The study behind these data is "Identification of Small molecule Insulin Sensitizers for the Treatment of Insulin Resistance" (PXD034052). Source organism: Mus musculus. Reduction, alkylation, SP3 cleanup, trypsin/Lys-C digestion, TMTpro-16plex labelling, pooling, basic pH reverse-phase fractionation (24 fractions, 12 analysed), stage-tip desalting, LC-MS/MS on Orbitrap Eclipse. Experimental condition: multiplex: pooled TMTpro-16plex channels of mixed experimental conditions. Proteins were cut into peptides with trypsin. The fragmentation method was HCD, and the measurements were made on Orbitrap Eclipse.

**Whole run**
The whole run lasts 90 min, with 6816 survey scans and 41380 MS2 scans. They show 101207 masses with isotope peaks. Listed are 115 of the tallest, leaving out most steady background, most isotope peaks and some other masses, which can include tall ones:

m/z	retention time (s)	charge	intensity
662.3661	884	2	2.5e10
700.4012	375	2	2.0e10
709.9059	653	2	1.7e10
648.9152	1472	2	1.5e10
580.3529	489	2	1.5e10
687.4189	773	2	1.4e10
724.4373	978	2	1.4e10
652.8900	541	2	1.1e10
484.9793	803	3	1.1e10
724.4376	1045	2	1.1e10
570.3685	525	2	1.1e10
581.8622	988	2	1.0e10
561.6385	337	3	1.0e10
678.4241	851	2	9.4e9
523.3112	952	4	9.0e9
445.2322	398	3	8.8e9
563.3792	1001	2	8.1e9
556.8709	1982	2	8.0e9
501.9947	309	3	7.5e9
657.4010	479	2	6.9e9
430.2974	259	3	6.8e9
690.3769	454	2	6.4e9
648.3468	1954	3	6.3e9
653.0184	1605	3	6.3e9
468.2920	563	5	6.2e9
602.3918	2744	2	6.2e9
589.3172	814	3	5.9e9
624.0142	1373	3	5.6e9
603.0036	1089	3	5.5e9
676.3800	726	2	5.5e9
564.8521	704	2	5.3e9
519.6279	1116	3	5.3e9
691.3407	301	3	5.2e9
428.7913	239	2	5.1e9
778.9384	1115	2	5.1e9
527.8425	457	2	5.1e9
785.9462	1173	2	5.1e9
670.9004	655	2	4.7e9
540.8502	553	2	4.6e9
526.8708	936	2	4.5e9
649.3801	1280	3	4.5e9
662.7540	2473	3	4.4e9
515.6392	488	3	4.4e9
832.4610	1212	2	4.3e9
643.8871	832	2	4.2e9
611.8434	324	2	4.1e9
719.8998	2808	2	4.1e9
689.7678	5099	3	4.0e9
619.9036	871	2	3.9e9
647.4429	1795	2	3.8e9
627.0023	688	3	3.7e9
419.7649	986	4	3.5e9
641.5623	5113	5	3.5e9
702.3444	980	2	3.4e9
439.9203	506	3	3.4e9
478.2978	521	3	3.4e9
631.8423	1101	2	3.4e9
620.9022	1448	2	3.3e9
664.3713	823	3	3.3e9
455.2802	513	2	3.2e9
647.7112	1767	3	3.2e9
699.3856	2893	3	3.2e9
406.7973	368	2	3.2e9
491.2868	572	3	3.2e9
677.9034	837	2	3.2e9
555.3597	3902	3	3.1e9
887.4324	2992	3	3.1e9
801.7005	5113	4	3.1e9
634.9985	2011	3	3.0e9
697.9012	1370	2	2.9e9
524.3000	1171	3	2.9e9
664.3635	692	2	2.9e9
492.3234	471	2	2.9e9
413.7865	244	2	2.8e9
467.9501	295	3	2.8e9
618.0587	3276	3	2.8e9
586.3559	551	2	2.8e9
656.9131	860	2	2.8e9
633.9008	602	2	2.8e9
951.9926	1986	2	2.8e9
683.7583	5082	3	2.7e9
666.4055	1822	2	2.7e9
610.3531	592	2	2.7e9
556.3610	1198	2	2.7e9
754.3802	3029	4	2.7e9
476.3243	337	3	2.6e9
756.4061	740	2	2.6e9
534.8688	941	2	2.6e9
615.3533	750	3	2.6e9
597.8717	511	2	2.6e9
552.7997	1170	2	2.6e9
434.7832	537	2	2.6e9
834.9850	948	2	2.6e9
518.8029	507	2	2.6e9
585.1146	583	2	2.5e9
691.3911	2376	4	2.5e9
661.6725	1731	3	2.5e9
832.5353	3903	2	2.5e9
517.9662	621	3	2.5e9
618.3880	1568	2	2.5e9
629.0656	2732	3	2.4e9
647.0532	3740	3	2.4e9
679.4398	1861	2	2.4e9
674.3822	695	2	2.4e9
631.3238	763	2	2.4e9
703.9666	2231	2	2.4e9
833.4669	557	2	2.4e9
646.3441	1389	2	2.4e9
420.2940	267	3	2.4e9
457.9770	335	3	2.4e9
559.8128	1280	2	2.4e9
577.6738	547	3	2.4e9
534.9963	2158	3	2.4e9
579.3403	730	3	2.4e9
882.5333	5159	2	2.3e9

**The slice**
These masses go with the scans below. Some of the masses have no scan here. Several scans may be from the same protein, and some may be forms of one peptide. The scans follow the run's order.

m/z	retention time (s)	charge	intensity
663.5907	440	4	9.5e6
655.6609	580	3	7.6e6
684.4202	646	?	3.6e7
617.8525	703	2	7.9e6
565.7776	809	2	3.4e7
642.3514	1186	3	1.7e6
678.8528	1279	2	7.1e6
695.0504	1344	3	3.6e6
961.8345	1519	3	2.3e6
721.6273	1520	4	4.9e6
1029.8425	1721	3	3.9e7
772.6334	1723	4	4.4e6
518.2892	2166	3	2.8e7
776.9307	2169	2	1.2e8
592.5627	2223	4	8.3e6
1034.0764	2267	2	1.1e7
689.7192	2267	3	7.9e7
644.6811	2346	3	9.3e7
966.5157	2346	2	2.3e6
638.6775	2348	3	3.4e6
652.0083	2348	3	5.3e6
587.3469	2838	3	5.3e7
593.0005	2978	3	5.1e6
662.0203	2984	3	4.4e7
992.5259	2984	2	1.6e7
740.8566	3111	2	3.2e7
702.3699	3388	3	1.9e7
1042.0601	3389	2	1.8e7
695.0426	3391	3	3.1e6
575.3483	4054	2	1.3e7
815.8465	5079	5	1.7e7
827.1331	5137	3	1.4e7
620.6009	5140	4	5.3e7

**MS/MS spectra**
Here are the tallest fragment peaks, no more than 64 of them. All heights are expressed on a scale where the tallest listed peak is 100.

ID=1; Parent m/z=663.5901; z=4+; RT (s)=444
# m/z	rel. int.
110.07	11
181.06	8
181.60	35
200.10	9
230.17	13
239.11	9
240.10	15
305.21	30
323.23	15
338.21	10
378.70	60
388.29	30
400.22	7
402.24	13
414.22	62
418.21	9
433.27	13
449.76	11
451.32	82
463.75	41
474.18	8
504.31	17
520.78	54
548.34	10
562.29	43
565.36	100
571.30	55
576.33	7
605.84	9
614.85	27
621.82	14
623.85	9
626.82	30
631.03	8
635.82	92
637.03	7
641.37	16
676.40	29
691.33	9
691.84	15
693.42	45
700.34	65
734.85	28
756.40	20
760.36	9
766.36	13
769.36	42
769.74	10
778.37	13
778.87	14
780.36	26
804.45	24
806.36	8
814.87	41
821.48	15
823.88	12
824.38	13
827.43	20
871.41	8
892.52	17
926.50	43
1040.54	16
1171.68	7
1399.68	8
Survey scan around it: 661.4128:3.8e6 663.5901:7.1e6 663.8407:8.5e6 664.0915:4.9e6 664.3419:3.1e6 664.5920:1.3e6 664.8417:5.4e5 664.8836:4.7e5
Sequence: (tmtpro)-QAHDAVNTEEC(cam)SLAQQNK(tmtpro)
Certainty: 99%
Competing matches: n/a
Peak annotations: {"565.36": "y2", "635.82": "b9 2+", "451.32": "y1", "700.34": "b10 2+", "414.22": "b5 2+", "378.70": "b4 2+", "571.30": "b8 2+", "520.78": "b7 2+", "693.42": "y3", "926.50": "b6", "562.29": "b8-H2O 2+", "814.87": "b12-H2O 2+", "463.75": "b6 2+", "305.21": "whole tag", "626.82": "b9-H2O 2+", "676.40": "y3-NH3", "780.36": "b11 2+", "804.45": "y4-NH3", "827.43": "b5", "756.40": "b4", "892.52": "y5", "504.31": "b2", "641.37": "b3", "1040.54": "b7", "691.84": "b10-NH3 2+", "821.48": "y4", "433.27": "b1", "824.38": "b12 2+ isotope", "823.88": "b12 2+", "110.07": "immonium H", "548.34": "y2-NH3", "691.33": "b10-H2O 2+", "200.10": "internal AQ", "871.41": "b13-H2O 2+", "1399.68": "b10", "474.18": "internal NTEE", "400.22": "internal SLAQ"}

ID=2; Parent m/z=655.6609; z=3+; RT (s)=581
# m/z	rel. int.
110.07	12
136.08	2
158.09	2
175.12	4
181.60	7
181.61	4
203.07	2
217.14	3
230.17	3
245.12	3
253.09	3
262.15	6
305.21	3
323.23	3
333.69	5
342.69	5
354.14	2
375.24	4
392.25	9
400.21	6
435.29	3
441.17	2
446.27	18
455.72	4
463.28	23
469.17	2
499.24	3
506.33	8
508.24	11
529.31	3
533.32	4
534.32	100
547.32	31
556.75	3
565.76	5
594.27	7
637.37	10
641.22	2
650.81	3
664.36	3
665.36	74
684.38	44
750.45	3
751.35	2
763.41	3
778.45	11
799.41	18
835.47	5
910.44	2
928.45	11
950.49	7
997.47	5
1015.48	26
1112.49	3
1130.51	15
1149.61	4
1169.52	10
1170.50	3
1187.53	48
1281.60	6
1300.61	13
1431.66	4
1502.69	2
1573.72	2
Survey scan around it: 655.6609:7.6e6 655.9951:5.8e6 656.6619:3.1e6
Sequence: (tmtpro)-SAAMLGN(deam)SEDHTALSR
Certainty: 99%
Competing matches: n/a
Peak annotations: {"534.32": "b3", "665.36": "b4", "1187.53": "y11", "684.38": "y6", "547.32": "y5", "1015.48": "y9", "463.28": "b2", "446.27": "y4", "799.41": "y7", "1130.51": "y10", "1300.61": "y12", "110.07": "immonium H", "928.45": "y8", "508.24": "y9 2+", "778.45": "b5", "1169.52": "y11-H2O", "637.37": "a4", "392.25": "b1", "506.33": "a3", "950.49": "b7", "594.27": "y11 2+", "400.21": "y7 2+", "262.15": "y2", "1281.60": "b10", "835.47": "b6", "997.47": "y9-H2O", "342.69": "y6 2+", "333.69": "y6-H2O 2+", "565.76": "y10 2+", "455.72": "y8-H2O 2+", "175.12": "y1", "375.24": "y3", "1431.66": "y13", "305.21": "whole tag", "1170.50": "y11-NH3", "499.24": "y9-H2O 2+", "529.31": "y5-H2O", "253.09": "internal DH", "650.81": "y12 2+", "556.75": "y10-H2O 2+", "435.29": "a2", "245.12": "y2-NH3", "1112.49": "y10-H2O", "750.45": "a5", "910.44": "y8-H2O", "1573.72": "y15", "354.14": "internal DHT", "1502.69": "y14", "158.09": "y1-NH3", "751.35": "b12-H2O 2+", "469.17": "internal SEDH", "203.07": "internal N(deam)S"}

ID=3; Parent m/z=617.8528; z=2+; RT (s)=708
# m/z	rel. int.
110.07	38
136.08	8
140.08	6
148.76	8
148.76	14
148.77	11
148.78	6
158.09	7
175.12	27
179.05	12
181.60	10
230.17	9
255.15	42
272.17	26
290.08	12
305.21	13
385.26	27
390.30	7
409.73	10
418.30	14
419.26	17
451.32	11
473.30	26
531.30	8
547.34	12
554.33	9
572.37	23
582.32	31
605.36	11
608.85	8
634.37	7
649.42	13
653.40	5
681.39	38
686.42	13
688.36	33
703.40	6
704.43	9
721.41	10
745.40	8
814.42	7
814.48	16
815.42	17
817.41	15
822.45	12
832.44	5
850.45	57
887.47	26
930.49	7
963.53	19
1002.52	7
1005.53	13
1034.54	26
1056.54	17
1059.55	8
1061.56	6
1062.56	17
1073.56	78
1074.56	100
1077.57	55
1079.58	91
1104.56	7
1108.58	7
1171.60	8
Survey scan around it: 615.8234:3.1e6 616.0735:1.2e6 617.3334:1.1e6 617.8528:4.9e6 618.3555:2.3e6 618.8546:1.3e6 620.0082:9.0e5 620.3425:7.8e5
Sequence: (tmtpro)-LESSELPR
Certainty: 99%
Competing matches: n/a
Peak annotations: {"850.45": "b5", "255.15": "y2-NH3", "688.36": "y6", "385.26": "y3", "175.12": "y1", "272.17": "y2", "963.53": "b6", "817.41": "y7", "418.30": "b1", "305.21": "whole tag", "547.34": "b2", "822.45": "a5", "721.41": "b4", "608.85": "precursor-H2O 2+", "158.09": "y1-NH3", "390.30": "a1", "634.37": "b3", "703.40": "b4-H2O", "832.44": "b5-H2O"}

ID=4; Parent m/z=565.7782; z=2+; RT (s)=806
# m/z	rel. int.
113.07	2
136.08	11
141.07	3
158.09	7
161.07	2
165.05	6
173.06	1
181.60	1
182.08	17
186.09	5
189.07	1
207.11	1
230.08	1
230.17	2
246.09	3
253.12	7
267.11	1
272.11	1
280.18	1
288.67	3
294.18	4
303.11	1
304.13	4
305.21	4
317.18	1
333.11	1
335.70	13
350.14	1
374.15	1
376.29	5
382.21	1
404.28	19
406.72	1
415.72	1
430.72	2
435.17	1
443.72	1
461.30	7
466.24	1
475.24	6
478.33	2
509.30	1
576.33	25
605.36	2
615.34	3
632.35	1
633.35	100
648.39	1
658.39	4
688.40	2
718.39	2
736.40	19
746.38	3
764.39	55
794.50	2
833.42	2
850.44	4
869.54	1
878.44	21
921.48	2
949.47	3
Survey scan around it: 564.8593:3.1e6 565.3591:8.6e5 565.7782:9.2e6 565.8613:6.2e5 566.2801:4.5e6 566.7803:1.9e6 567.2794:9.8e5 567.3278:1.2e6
Sequence: (tmtpro)-VGDGMNAY
Certainty: 99%
Competing matches: n/a
Peak annotations: {"633.35": "b4", "764.39": "b5", "576.33": "b3", "878.44": "b6", "404.28": "b1", "736.40": "a5", "182.08": "y1", "136.08": "immonium Y", "253.12": "y2", "461.30": "b2", "158.09": "internal NA-CO", "376.29": "a1", "186.09": "internal NA", "850.44": "a6", "305.21": "whole tag", "746.38": "b5-H2O", "246.09": "internal MN", "949.47": "b7", "615.34": "b4-H2O", "605.36": "a4", "161.07": "internal GM-CO", "921.48": "a7", "189.07": "internal GM", "173.06": "internal GD", "350.14": "y3-NH3", "303.11": "internal GMN", "374.15": "internal GMNA", "230.08": "internal GDG"}

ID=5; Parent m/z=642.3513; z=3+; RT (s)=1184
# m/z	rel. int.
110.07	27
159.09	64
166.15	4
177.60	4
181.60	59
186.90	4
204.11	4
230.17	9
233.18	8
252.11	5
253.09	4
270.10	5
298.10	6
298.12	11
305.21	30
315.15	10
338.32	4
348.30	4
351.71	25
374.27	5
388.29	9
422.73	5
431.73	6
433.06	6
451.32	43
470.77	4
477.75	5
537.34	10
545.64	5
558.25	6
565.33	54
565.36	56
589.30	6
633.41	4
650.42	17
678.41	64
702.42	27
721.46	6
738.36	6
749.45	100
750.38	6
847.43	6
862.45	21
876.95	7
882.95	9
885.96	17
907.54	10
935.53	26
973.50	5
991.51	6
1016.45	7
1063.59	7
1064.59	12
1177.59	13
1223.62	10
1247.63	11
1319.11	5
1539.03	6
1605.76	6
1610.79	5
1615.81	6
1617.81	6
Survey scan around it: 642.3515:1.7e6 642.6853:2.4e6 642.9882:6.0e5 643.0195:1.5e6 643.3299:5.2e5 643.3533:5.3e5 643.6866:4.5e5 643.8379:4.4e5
Sequence: (tmtpro)-PYLAWQC(cam)HNK(tmtpro)
Certainty: 99%
Competing matches: n/a
Peak annotations: {"749.45": "b4", "159.09": "immonium W", "678.41": "b3", "565.36": "y2", "565.33": "b2", "451.32": "y1", "305.21": "whole tag", "110.07": "immonium H", "702.42": "y3", "935.53": "b5", "351.71": "y3 2+", "862.45": "y4", "650.42": "a3", "1247.63": "y7", "1223.62": "b7", "907.54": "a5", "537.34": "a2", "315.15": "internal WQ", "1063.59": "b6", "431.73": "y4 2+", "298.10": "internal C(cam)H", "721.46": "a4", "270.10": "internal C(cam)H-CO", "252.11": "internal HN", "374.27": "a1"}

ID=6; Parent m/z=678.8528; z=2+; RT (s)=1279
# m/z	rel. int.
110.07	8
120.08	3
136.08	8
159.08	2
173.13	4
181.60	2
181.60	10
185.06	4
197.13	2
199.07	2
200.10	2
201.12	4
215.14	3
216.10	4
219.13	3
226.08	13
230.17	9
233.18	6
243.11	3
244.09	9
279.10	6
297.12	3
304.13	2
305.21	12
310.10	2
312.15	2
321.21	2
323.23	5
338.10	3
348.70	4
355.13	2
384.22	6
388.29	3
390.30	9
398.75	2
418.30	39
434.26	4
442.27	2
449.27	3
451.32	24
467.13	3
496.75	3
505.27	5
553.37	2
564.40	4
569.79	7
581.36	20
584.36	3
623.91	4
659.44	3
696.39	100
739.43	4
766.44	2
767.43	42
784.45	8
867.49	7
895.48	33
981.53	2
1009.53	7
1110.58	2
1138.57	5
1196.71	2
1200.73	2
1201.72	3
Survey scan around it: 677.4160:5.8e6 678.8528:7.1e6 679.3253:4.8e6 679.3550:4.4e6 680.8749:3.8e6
Sequence: (tmtpro)-IYDAQNELS
Certainty: 99%
Competing matches: n/a
Peak annotations: {"696.39": "b3", "767.43": "b4", "418.30": "b1", "895.48": "b5", "581.36": "b2", "226.08": "internal NE-H2O", "305.21": "whole tag", "390.30": "a1", "244.09": "internal NE", "136.08": "immonium Y", "867.49": "a5", "1009.53": "b6", "279.10": "internal YD", "1138.57": "b7", "739.43": "a4", "216.10": "internal NE-CO", "201.12": "y2-H2O", "219.13": "y2", "243.11": "internal QN", "981.53": "a6", "553.37": "a2", "200.10": "internal AQ", "1110.58": "a7"}

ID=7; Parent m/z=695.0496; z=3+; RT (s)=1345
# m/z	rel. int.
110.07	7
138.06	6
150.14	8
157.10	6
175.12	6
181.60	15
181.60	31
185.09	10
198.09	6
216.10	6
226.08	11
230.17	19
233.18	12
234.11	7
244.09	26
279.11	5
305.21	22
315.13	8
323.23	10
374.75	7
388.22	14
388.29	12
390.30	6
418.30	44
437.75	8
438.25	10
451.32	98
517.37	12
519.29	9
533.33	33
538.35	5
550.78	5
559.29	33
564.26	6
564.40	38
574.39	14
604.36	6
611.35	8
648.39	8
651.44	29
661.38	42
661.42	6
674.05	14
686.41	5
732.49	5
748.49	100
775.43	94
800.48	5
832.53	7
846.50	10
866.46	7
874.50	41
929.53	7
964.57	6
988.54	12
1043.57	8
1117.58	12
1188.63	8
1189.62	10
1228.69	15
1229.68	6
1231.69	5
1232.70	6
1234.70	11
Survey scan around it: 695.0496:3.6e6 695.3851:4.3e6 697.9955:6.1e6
Sequence: (tmtpro)-LDQNVNEAM(ox)PSLK(tmtpro)
Certainty: 99%
Competing matches: n/a
Peak annotations: {"748.49": "y4", "451.32": "y1", "775.43": "b4", "418.30": "b1", "661.38": "b3", "874.50": "b5", "564.40": "y2", "533.33": "b2", "651.44": "y3", "244.09": "internal DQ", "305.21": "whole tag", "1117.58": "b7", "988.54": "b6", "846.50": "a5", "185.09": "internal PS", "1188.63": "b8", "315.13": "internal NEA", "374.75": "y4 2+", "216.10": "internal DQ-CO", "157.10": "internal PS-CO", "390.30": "a1"}

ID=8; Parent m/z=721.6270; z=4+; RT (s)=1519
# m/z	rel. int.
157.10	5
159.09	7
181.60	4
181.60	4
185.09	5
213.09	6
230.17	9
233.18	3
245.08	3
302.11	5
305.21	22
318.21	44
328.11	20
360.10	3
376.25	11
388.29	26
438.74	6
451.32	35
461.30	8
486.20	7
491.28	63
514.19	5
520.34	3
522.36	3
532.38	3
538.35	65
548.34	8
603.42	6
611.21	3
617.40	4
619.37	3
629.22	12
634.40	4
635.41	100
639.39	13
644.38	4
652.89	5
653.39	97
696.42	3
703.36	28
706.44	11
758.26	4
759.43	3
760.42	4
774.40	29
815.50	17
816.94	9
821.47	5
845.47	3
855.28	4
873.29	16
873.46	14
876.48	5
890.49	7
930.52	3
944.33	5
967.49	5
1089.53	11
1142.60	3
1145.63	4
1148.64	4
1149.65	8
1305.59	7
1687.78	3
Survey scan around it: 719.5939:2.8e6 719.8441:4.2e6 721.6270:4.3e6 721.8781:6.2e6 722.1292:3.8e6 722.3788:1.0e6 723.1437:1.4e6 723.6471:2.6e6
Sequence: (tmtpro)-ADPDAVK(tmtpro)PDDWDEDAPSK(tmtpro)
Certainty: 99%
Competing matches: n/a
Peak annotations: {"635.41": "y3", "653.39": "b7 2+", "538.35": "y2", "491.28": "b2", "318.21": "y3 2+", "451.32": "y1", "774.40": "b5", "703.36": "b4", "305.21": "whole tag", "328.11": "internal DPD", "815.50": "internal PDAVK(tmtpro)", "873.46": "b6", "629.22": "internal PDDWD", "376.25": "b1", "1089.53": "b14 2+", "706.44": "y4", "816.94": "b10 2+", "159.09": "immonium W", "603.42": "internal AVK(tmtpro)", "213.09": "internal DP", "514.19": "internal PDDW", "821.47": "y5", "967.49": "b12 2+", "157.10": "internal PS-CO", "185.09": "internal PS", "302.11": "internal DW", "644.38": "b7-H2O 2+", "617.40": "y3-H2O", "758.26": "internal PDDWDE", "760.42": "internal K(tmtpro)PDD", "532.38": "internal VK(tmtpro)", "759.43": "b9 2+", "245.08": "internal DE", "360.10": "internal DED", "520.34": "y2-H2O", "845.47": "a6"}

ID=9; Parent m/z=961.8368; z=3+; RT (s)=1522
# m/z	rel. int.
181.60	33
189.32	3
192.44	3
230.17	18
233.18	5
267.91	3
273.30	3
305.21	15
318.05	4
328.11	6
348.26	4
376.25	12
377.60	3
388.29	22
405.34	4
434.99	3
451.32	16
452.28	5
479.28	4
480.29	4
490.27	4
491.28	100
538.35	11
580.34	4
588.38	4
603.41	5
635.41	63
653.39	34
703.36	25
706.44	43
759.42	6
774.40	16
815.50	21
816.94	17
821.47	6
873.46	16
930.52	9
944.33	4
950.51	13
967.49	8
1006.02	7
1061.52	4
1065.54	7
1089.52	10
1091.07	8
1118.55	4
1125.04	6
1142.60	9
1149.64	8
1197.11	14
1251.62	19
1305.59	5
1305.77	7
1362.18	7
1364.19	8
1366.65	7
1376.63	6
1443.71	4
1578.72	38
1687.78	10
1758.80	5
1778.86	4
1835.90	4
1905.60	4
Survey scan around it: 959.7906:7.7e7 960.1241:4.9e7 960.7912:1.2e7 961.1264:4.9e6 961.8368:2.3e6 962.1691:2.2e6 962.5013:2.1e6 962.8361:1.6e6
Same neutral mass as scan 8, in a different charge state and at about the same time. The peaks in common include scan 8's b10 2+, b12 2+, b14 2+, y1, y2, y3, y4 and y5.
Sequence: (tmtpro)-ADPDAVK(tmtpro)PDDWDEDAPSK(tmtpro)
Certainty: 99%
Competing matches: n/a
Peak annotations: {"491.28": "b2", "635.41": "y3", "706.44": "y4", "1578.72": "y11", "653.39": "b7 2+", "703.36": "b4", "815.50": "internal PDAVK(tmtpro)", "1251.62": "y8", "816.94": "b10 2+", "451.32": "y1", "774.40": "b5", "873.46": "b6", "305.21": "whole tag", "1197.11": "y16 2+", "950.51": "y6", "376.25": "b1", "538.35": "y2", "1089.52": "b14 2+", "967.49": "b12 2+", "1091.07": "y14 2+", "1006.02": "y12 2+", "1366.65": "y9", "1305.77": "b7", "1065.54": "y7", "759.42": "b9 2+", "821.47": "y5", "1125.04": "b15 2+", "328.11": "internal DPD", "603.41": "internal AVK(tmtpro)", "348.26": "a1"}

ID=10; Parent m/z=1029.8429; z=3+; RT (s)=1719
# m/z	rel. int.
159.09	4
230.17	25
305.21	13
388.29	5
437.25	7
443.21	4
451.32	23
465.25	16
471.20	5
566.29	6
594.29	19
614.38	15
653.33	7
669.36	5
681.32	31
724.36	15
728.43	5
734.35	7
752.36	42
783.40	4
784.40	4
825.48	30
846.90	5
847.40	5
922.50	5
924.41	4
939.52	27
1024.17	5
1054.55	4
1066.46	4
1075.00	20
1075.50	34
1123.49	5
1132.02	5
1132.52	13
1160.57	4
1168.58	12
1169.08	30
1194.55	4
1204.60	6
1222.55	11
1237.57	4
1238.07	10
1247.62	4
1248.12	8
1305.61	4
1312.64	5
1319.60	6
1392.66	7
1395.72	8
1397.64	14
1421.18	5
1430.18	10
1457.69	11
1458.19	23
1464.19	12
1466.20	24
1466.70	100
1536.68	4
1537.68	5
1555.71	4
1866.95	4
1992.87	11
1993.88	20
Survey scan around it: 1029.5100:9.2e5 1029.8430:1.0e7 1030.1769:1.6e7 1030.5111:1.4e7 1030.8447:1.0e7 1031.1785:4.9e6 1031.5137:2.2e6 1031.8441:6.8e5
Sequence: (tmtpro)-C(cam)ESAPGC(cam)GVWQRPMIDNPNYK(tmtpro)
Certainty: 99%
Competing matches: n/a
Peak annotations: {"752.36": "b4", "1075.50": "b16 2+ isotope", "681.32": "b3", "825.48": "y4", "1169.08": "y17 2+ isotope", "939.52": "y5", "451.32": "y1", "1075.00": "b16 2+", "594.29": "b2", "465.25": "b1", "724.36": "a4", "614.38": "y2", "305.21": "whole tag", "1132.52": "b17 2+ isotope", "1168.58": "y17 2+", "1222.55": "b9", "1238.07": "b19 2+ isotope", "1395.72": "y9", "1248.12": "y19 2+ isotope", "734.35": "b4-H2O", "437.25": "a1", "653.33": "a3", "566.29": "a2", "847.40": "b12 2+ isotope", "728.43": "y3", "1123.49": "b8", "1537.68": "b11 isotope", "1024.17": "precursor-NH3 3+", "471.20": "internal PGC(cam)GV", "1132.02": "b17 2+", "846.90": "b12 2+", "922.50": "y5-NH3", "1054.55": "y6", "159.09": "immonium W", "1237.57": "b19 2+", "1247.62": "y19 2+", "1536.68": "b11", "1066.46": "b7", "1194.55": "a9"}

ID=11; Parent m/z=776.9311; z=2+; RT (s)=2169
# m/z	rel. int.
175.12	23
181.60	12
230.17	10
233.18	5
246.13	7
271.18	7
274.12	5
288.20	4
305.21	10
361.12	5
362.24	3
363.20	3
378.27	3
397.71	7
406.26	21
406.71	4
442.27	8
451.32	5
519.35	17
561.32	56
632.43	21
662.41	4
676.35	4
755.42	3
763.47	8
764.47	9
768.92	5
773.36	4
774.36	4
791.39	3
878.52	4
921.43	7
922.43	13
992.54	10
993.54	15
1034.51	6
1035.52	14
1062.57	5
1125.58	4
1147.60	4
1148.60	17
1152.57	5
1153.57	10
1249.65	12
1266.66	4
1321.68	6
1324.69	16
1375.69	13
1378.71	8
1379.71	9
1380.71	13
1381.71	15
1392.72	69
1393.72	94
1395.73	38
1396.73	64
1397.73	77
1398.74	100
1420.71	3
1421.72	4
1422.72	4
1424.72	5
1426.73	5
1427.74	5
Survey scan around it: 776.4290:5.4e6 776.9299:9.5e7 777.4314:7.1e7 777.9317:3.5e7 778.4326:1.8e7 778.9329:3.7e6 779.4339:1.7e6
Sequence: (tmtpro)-TIIMNDC(cam)IIR
Certainty: 99%
Competing matches: n/a
Peak annotations: {"561.32": "y4", "175.12": "y1", "406.26": "b1", "632.43": "b3", "519.35": "b2", "992.54": "b6", "305.21": "whole tag", "763.47": "b4", "271.18": "y2-NH3", "921.43": "y7", "1034.51": "y8", "361.12": "internal MND", "1152.57": "b7", "288.20": "y2", "773.36": "y6-NH3", "676.35": "y5", "1147.60": "y9", "378.27": "a1"}

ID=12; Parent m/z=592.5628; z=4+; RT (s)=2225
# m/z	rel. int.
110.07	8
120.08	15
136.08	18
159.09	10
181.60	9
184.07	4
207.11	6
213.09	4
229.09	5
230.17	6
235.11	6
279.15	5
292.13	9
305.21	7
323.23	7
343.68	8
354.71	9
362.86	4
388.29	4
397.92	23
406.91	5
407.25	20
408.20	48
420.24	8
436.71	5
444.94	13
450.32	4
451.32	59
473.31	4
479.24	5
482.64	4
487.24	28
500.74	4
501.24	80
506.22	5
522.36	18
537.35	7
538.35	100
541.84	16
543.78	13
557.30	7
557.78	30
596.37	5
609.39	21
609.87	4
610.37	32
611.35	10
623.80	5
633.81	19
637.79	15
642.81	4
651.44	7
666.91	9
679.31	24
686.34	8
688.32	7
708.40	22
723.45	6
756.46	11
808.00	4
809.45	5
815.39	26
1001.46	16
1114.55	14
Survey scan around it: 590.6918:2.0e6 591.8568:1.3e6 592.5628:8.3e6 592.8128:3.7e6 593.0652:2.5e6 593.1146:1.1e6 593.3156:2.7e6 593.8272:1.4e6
Sequence: (tmtpro)-DHEEWIC(cam)TINNISK(tmtpro)
Certainty: 99%
Competing matches: n/a
Peak annotations: {"538.35": "y2", "501.24": "b5 2+", "451.32": "y1", "408.20": "b4 2+", "557.78": "b6 2+", "815.39": "b4", "679.31": "b8-H2O 2+", "1001.46": "b5", "637.79": "b7 2+", "1114.55": "b6", "159.09": "immonium W", "686.34": "b3", "343.68": "b3 2+", "110.07": "immonium H", "420.24": "b1", "557.30": "b2", "688.32": "b8 2+", "305.21": "whole tag", "651.44": "y3", "279.15": "b2 2+", "229.09": "internal NN"}

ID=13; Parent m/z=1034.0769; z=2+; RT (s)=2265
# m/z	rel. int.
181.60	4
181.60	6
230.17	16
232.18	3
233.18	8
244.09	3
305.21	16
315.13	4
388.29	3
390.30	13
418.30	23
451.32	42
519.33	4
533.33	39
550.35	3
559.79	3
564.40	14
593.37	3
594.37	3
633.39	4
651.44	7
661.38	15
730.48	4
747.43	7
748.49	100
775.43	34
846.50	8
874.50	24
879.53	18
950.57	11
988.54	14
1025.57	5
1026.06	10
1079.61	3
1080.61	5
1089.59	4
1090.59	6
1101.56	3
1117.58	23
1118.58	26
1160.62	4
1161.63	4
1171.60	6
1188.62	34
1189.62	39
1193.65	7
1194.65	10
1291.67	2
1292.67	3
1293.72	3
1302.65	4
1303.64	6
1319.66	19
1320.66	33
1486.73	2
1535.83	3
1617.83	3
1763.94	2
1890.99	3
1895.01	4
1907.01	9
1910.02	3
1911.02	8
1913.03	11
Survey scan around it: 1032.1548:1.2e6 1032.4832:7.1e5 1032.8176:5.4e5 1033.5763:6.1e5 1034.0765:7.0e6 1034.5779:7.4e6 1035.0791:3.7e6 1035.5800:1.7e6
Against scan 7, this peptide measures about 15.99 Da lighter. Recurring here: scan 7's b5, b6, b7, b8, y1, y2, y3 and y4.
Sequence: (tmtpro)-LDQNVNEAMPSLK(tmtpro)
Certainty: 99%
Competing matches: n/a
Peak annotations: {"748.49": "y4", "451.32": "y1", "533.33": "b2", "1189.62": "b8 isotope", "775.43": "b4", "1188.62": "b8", "1118.58": "b7 isotope", "874.50": "b5", "418.30": "b1", "1117.58": "b7", "1319.66": "b9", "879.53": "y5", "305.21": "whole tag", "661.38": "b3", "564.40": "y2", "988.54": "b6", "390.30": "a1", "950.57": "y6", "1194.65": "y8 isotope", "846.50": "a5", "1193.65": "y8", "747.43": "a4", "651.44": "y3", "1090.59": "a7 isotope", "1171.60": "b8-NH3", "1025.57": "precursor-NH3 2+", "1089.59": "a7", "730.48": "y4-H2O", "633.39": "a3", "1161.63": "a8 isotope", "1160.62": "a8", "315.13": "internal NEA", "1079.61": "y7", "1292.67": "a9 isotope", "244.09": "internal DQ", "1291.67": "a9"}

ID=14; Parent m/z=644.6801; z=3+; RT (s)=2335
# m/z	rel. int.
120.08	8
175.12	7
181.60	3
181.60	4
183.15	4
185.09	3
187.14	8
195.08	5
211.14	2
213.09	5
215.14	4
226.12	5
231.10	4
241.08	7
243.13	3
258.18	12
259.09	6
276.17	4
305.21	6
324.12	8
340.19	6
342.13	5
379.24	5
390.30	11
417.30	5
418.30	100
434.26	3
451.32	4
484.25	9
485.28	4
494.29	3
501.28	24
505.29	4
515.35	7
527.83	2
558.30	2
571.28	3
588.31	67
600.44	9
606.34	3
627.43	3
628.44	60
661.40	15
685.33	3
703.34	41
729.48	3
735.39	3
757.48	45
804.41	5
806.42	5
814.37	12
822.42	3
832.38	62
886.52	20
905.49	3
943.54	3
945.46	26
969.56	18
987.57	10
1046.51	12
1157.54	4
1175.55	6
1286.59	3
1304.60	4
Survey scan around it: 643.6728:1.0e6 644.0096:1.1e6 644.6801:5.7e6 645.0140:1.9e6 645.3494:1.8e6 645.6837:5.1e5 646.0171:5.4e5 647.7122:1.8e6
Sequence: (tmtpro)-LPIEETLEDSPQTR
Certainty: 99%
Competing matches: n/a
Peak annotations: {"418.30": "b1", "588.31": "y5", "832.38": "y7", "628.44": "b3", "757.48": "b4", "703.34": "y6", "945.46": "y8", "501.28": "y4", "886.52": "b5", "969.56": "b6-H2O", "814.37": "y7-H2O", "1046.51": "y9", "390.30": "a1", "987.57": "b6", "600.44": "a3", "484.25": "y4-NH3", "187.14": "internal TL-CO", "175.12": "y1", "241.08": "internal EE-H2O", "515.35": "b2", "259.09": "internal EE", "340.19": "internal PIE", "1175.55": "y10", "305.21": "whole tag", "213.09": "internal ET-H2O", "226.12": "internal PQ", "215.14": "internal TL", "183.15": "internal PI-CO", "276.17": "y2", "231.10": "internal ET", "1304.60": "y11", "1157.54": "y10-H2O", "571.28": "y5-NH3", "685.33": "y6-H2O", "243.13": "internal IE", "1286.59": "y11-H2O", "185.09": "internal SP", "729.48": "a4", "211.14": "internal PI"}

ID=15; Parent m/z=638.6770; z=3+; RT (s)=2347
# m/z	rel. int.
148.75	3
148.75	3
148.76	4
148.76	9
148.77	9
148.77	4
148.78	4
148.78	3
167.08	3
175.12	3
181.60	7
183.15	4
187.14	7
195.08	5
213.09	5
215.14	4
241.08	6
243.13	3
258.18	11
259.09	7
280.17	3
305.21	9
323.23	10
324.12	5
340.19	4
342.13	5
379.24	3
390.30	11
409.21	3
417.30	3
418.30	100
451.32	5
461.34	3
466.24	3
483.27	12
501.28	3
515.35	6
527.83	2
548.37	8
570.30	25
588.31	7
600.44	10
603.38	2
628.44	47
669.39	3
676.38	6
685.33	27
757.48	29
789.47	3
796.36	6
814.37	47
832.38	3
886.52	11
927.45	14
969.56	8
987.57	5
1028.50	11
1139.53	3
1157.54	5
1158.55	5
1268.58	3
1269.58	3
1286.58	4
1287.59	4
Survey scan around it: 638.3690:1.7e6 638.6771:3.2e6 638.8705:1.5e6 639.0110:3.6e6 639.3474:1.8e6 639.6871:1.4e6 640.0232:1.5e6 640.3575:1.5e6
Sequence: none found

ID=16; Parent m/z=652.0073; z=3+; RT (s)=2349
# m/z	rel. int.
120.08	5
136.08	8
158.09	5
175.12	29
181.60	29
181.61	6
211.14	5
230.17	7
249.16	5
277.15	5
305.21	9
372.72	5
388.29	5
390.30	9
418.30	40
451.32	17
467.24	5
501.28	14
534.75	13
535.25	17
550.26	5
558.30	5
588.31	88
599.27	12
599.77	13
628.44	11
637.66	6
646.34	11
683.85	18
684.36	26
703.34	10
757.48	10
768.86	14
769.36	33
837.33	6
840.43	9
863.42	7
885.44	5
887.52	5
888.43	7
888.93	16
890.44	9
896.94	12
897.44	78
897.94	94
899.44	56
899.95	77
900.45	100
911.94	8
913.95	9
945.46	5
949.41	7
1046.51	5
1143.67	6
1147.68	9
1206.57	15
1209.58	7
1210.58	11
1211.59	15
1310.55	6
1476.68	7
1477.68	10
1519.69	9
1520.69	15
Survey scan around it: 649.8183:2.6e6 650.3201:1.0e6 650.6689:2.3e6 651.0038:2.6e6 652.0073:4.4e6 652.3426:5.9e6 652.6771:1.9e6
Against scan 14, the neutral mass is about 21.98 Da heavier. The peaks in common include that scan's b3, b4, y1, y4, y5, y6, y8 and y9.
Sequence: (tmtpro)-LPIEETLEDSPQTR + a sodium ion in place of a proton (+21.982 Da) (site open)
Certainty: 90%
Competing matches: n/a
Peak annotations: {"588.31": "y5", "418.30": "b1", "175.12": "y1", "1520.69": "y13-NH3 isotope", "768.86": "y13 2+", "501.28": "y4", "599.77": "y10 2+ isotope", "599.27": "y10 2+", "646.34": "precursor-NH3 3+", "628.44": "b3", "703.34": "y6", "757.48": "b4", "305.21": "whole tag", "1519.69": "y13-NH3", "390.30": "a1", "158.09": "y1-NH3", "945.46": "y8", "1046.51": "y9"}

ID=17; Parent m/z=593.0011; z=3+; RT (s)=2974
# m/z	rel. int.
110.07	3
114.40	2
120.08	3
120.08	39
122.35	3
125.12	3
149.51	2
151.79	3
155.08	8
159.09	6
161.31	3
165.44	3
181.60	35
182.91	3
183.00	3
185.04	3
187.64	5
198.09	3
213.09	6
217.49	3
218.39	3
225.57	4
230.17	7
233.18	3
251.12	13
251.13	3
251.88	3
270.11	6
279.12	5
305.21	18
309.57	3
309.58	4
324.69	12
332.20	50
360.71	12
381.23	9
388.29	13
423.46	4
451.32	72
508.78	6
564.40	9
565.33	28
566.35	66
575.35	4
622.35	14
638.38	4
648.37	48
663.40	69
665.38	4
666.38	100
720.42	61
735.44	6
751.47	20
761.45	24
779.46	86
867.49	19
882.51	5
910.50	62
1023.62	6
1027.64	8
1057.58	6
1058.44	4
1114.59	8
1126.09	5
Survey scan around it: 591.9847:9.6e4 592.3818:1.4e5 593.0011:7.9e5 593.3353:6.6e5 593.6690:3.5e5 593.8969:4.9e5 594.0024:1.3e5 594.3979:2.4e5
Sequence: (tmtpro)-PYTIMFGPDK(tmtpro)
Certainty: 99%
Competing matches: n/a
Peak annotations: {"666.38": "b3", "779.46": "b4", "451.32": "y1", "663.40": "y3", "566.35": "y2", "910.50": "b5", "720.42": "y4", "332.20": "y3 2+", "648.37": "b3-H2O", "120.08": "immonium F", "565.33": "b2", "761.45": "b4-H2O", "751.47": "a4", "867.49": "y5", "305.21": "whole tag", "251.12": "internal MF-CO", "360.71": "y4 2+", "155.08": "internal GP", "1114.59": "b7", "270.11": "internal GPD", "213.09": "internal PD", "1057.58": "b6", "279.12": "internal MF", "882.51": "a5", "638.38": "a3"}

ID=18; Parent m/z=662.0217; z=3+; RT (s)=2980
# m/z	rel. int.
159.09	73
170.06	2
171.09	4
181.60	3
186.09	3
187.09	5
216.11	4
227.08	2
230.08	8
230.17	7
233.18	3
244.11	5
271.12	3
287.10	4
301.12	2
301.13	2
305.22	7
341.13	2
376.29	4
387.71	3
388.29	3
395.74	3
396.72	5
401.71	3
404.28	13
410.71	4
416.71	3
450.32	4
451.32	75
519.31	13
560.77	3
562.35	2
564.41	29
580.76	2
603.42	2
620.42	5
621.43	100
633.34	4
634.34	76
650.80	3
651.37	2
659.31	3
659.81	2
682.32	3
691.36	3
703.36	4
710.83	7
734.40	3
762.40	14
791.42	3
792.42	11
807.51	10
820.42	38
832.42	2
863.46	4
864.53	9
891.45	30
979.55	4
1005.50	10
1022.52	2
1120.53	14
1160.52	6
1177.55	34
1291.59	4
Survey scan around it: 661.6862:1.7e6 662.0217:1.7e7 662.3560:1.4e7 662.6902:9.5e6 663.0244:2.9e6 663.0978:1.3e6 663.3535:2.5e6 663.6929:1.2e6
Sequence: (tmtpro)-VDDWANDGWGLK(tmtpro)
Certainty: 99%
Competing matches: n/a
Peak annotations: {"621.43": "y3", "634.34": "b3", "451.32": "y1", "159.09": "immonium W", "820.42": "b4", "1177.55": "b8", "891.45": "b5", "564.41": "y2", "1120.53": "b7", "404.28": "b1", "519.31": "b2", "792.42": "a4", "1005.50": "b6", "807.51": "y4", "864.53": "y5", "230.08": "internal ND", "305.22": "whole tag", "1160.52": "b8-NH3", "244.11": "internal GW", "216.11": "internal GW-CO", "376.29": "a1", "863.46": "a5", "287.10": "internal NDG", "979.55": "y6", "186.09": "internal AN", "395.74": "y4-NH3 2+", "603.42": "y3-H2O", "301.12": "internal AND", "301.13": "internal GWG"}

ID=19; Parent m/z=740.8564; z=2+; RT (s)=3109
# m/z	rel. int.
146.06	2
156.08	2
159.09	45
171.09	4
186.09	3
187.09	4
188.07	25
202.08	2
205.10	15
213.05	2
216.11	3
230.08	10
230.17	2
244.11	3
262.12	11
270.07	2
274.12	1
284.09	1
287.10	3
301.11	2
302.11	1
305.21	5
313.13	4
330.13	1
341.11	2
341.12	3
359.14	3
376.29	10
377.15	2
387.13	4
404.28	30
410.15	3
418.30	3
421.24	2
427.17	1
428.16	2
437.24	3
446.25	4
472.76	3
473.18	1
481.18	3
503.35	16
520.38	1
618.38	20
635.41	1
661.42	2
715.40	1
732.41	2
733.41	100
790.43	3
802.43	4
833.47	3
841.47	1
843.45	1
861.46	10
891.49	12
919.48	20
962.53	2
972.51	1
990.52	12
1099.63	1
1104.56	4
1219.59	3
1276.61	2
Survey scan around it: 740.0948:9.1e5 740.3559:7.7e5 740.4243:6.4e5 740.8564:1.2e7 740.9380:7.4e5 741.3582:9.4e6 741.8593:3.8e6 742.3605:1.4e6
Sequence: (tmtpro)-VVDDWANDGW
Certainty: 99%
Competing matches: n/a
Peak annotations: {"733.41": "b4", "159.09": "immonium W", "404.28": "b1", "618.38": "b3", "919.48": "b5", "503.35": "b2", "205.10": "y1", "891.49": "a5", "990.52": "b6", "262.12": "y2", "230.08": "internal ND", "376.29": "a1", "305.21": "whole tag", "1104.56": "b7", "187.09": "y1-H2O", "1219.59": "b8", "287.10": "internal NDG", "244.11": "y2-H2O", "186.09": "internal AN", "359.14": "y3-H2O", "962.53": "a6", "301.11": "internal AND", "202.08": "internal ND-CO", "377.15": "y3", "1276.61": "b9", "330.13": "internal VDD", "473.18": "y4-H2O", "274.12": "internal DW-CO", "302.11": "internal DW", "715.40": "b4-H2O", "972.51": "b6-H2O"}

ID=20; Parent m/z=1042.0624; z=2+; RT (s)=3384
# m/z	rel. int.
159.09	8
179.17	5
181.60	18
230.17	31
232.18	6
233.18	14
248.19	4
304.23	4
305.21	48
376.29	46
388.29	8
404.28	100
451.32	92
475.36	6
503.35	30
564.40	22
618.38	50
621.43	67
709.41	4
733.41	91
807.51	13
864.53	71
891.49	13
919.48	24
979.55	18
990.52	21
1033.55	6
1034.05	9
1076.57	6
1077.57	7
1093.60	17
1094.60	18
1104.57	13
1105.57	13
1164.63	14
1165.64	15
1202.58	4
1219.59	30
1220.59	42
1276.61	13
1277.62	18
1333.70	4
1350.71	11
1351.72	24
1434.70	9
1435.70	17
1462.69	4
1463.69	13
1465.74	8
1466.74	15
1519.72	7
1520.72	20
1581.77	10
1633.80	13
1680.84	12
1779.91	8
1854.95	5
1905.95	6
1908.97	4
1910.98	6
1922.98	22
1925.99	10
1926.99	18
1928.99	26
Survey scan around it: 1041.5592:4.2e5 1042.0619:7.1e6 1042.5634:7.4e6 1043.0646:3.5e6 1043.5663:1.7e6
Compared with scan 18, the neutral mass is about 99.07 Da heavier. Recurring here: that scan's b1, y1, y2, y3, y4, y5 and y6. Moved by the same mass: scan 18's b2 to 618.38 (b3 here), b3 to 733.41 (b4 here), b4 to 919.48 (b5 here), b5 to 990.52 (b6 here), b6 to 1104.57 (b7 here).
Sequence: (tmtpro)-VVDDWANDGWGLK(tmtpro)
Certainty: 99%
Competing matches: n/a
Peak annotations: {"404.28": "b1", "451.32": "y1", "733.41": "b4", "864.53": "y5", "621.43": "y3", "618.38": "b3", "305.21": "whole tag", "376.29": "a1", "1220.59": "b8 isotope", "503.35": "b2", "1219.59": "b8", "919.48": "b5", "564.40": "y2", "990.52": "b6", "1277.62": "b9 isotope", "979.55": "y6", "1094.60": "y7 isotope", "1093.60": "y7", "1165.64": "y8 isotope", "1164.63": "y8", "1276.61": "b9", "807.51": "y4", "1105.57": "b7 isotope", "1104.57": "b7", "891.49": "a5", "1350.71": "y9", "1034.05": "precursor-NH3 2+ isotope", "1434.70": "a10", "159.09": "immonium W", "1465.74": "y10", "1519.72": "b11", "1077.57": "y7-NH3 isotope", "1076.57": "y7-NH3", "475.36": "a2", "1033.55": "precursor-NH3 2+", "1202.58": "b8-NH3", "1462.69": "b10", "1333.70": "y9-NH3"}

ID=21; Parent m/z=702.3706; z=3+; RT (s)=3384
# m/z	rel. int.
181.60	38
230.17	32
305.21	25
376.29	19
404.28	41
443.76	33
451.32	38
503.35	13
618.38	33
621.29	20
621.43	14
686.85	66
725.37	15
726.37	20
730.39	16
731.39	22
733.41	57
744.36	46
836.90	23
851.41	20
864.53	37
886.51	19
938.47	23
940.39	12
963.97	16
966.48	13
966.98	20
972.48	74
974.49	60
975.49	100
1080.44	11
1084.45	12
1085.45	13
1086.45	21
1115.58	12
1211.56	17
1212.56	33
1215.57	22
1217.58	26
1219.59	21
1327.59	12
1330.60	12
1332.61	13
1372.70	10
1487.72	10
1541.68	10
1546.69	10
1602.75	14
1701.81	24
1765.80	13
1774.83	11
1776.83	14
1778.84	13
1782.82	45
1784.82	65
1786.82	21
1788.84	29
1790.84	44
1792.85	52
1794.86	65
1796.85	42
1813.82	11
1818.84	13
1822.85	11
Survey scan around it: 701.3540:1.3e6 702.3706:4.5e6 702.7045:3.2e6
Sequence: unassigned

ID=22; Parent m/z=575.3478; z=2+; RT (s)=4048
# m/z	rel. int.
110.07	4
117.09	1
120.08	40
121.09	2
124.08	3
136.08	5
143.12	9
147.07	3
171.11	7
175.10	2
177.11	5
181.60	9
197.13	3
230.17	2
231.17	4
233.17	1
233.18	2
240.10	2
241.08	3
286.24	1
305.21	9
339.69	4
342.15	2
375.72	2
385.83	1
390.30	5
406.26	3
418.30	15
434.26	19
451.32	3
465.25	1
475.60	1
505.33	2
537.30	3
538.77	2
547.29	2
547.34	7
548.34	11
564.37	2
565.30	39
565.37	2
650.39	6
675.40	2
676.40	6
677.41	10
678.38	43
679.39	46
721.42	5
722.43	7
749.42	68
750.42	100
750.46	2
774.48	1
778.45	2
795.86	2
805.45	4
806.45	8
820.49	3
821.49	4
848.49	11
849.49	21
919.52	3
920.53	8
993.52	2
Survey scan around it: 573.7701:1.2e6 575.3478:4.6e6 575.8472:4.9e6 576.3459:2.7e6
Sequence: (tmtpro)-EMLAVAVL
Certainty: 98%
Competing matches: n/a
Peak annotations: {"749.42": "b4", "678.38": "b3", "565.30": "b2", "434.26": "b1", "848.49": "b5", "305.21": "whole tag", "650.39": "a3", "721.42": "a4", "231.17": "y2", "406.26": "a1", "919.52": "b6", "537.30": "a2", "820.49": "a5", "547.29": "b2-H2O"}

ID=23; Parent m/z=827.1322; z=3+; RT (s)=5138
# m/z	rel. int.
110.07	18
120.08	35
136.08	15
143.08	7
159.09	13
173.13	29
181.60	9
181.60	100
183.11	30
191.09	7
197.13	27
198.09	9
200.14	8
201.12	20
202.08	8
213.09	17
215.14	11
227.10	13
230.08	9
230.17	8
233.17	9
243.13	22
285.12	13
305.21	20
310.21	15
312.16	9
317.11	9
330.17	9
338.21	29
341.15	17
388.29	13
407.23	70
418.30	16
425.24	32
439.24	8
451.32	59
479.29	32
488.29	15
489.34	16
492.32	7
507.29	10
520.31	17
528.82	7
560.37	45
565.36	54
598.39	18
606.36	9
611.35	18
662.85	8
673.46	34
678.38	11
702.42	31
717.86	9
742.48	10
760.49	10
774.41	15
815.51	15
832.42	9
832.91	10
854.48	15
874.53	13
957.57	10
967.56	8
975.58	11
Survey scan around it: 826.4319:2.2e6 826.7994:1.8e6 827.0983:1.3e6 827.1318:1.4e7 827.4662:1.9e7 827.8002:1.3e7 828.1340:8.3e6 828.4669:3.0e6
Sequence: (tmtpro)-LAAISNTVLFLEEYC(cam)K(tmtpro)
Certainty: 99%
Competing matches: n/a
Peak annotations: {"451.32": "y1", "560.37": "b3", "120.08": "immonium F", "673.46": "b4", "305.21": "whole tag", "611.35": "y2", "418.30": "b1", "489.34": "b2", "136.08": "immonium Y", "774.41": "y3", "874.53": "b6", "975.58": "b7", "760.49": "b5", "742.48": "b5-H2O", "957.57": "b7-H2O"}

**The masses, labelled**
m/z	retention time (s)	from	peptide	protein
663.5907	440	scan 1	(tmtpro)-QAHDAVNTEEC(cam)SLAQQNK(tmtpro)	Dmxl1
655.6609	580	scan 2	(tmtpro)-SAAMLGN(deam)SEDHTALSR	Snx2
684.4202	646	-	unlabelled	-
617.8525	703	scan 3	(tmtpro)-LESSELPR	Snx2
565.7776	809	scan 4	(tmtpro)-VGDGMNAY	Snx2
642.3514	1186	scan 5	(tmtpro)-PYLAWQC(cam)HNK(tmtpro)	Dmxl1
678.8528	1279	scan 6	(tmtpro)-IYDAQNELS	Appl1
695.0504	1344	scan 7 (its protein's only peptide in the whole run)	(tmtpro)-LDQNVNEAM(ox)PSLK(tmtpro)	Kct2 (or a close relative) (rests on one peptide)
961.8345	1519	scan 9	(tmtpro)-ADPDAVK(tmtpro)PDDWDEDAPSK(tmtpro)	Canx
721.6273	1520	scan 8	(tmtpro)-ADPDAVK(tmtpro)PDDWDEDAPSK(tmtpro)	Canx
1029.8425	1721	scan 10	(tmtpro)-C(cam)ESAPGC(cam)GVWQRPMIDNPNYK(tmtpro)	Canx
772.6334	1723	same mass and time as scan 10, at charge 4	(tmtpro)-C(cam)ESAPGC(cam)GVWQRPMIDNPNYK(tmtpro)	Canx
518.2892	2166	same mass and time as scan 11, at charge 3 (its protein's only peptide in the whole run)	(tmtpro)-TIIMNDC(cam)IIR	Dctn5 (rests on one peptide)
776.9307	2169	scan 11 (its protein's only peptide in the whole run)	(tmtpro)-TIIMNDC(cam)IIR	Dctn5 (rests on one peptide)
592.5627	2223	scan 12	(tmtpro)-DHEEWIC(cam)TINNISK(tmtpro)	Appl1
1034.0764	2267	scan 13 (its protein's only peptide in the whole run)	(tmtpro)-LDQNVNEAMPSLK(tmtpro)	Kct2 (or a close relative) (rests on one peptide)
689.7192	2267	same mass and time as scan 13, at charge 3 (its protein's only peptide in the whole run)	(tmtpro)-LDQNVNEAMPSLK(tmtpro)	Kct2 (or a close relative) (rests on one peptide)
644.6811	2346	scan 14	(tmtpro)-LPIEETLEDSPQTR	Appl1
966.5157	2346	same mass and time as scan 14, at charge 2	(tmtpro)-LPIEETLEDSPQTR	Appl1
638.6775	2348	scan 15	unlabelled	-
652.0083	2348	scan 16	(tmtpro)-LPIEETLEDSPQTR and a sodium ion in place of a proton (+21.982 Da), position not fixed by the fragments	Appl1
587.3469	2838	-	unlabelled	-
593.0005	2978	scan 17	(tmtpro)-PYTIMFGPDK(tmtpro)	Canx
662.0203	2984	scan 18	(tmtpro)-VDDWANDGWGLK(tmtpro)	Canx
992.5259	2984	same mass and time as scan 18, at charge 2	(tmtpro)-VDDWANDGWGLK(tmtpro)	Canx
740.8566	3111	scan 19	(tmtpro)-VVDDWANDGW	Canx
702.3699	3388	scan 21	unlabelled	-
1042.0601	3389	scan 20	(tmtpro)-VVDDWANDGWGLK(tmtpro)	Canx
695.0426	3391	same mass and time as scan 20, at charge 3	(tmtpro)-VVDDWANDGWGLK(tmtpro)	Canx
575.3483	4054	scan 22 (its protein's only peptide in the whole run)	(tmtpro)-EMLAVAVL	Bpnt2 (rests on one peptide)
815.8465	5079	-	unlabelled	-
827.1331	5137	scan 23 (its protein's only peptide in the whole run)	(tmtpro)-LAAISNTVLFLEEYC(cam)K(tmtpro)	Trim16 (rests on one peptide)
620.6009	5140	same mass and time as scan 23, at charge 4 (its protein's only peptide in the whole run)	(tmtpro)-LAAISNTVLFLEEYC(cam)K(tmtpro)	Trim16 (rests on one peptide)

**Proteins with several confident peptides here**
- Scans 1 and 5: 2 peptides of DmX-like protein 1 (Dmxl1, Q6PNC0). These scans cover residues 669-686 and 2816-2825 of its 3013 residues.
- Scans 2, 3 and 4: 3 peptides of Sorting nexin-2 (Snx2, Q9CWK8). These scans cover residues 152-159, 262-269 and 347-362 of its 519 residues.
- Scans 6, 12, 14 and 16: 3 peptides of DCC-interacting protein 13-alpha (Appl1, Q8K3H0). These scans cover residues 7-20, 47-55 and 362-375 of its 707 residues.
- Scans 8, 9, 10, 17, 18, 19 and 20: 6 peptides of Calnexin (Canx, P35564). These scans cover residues 185-194, 295-312, 361-381 and 447-459 of its 591 residues.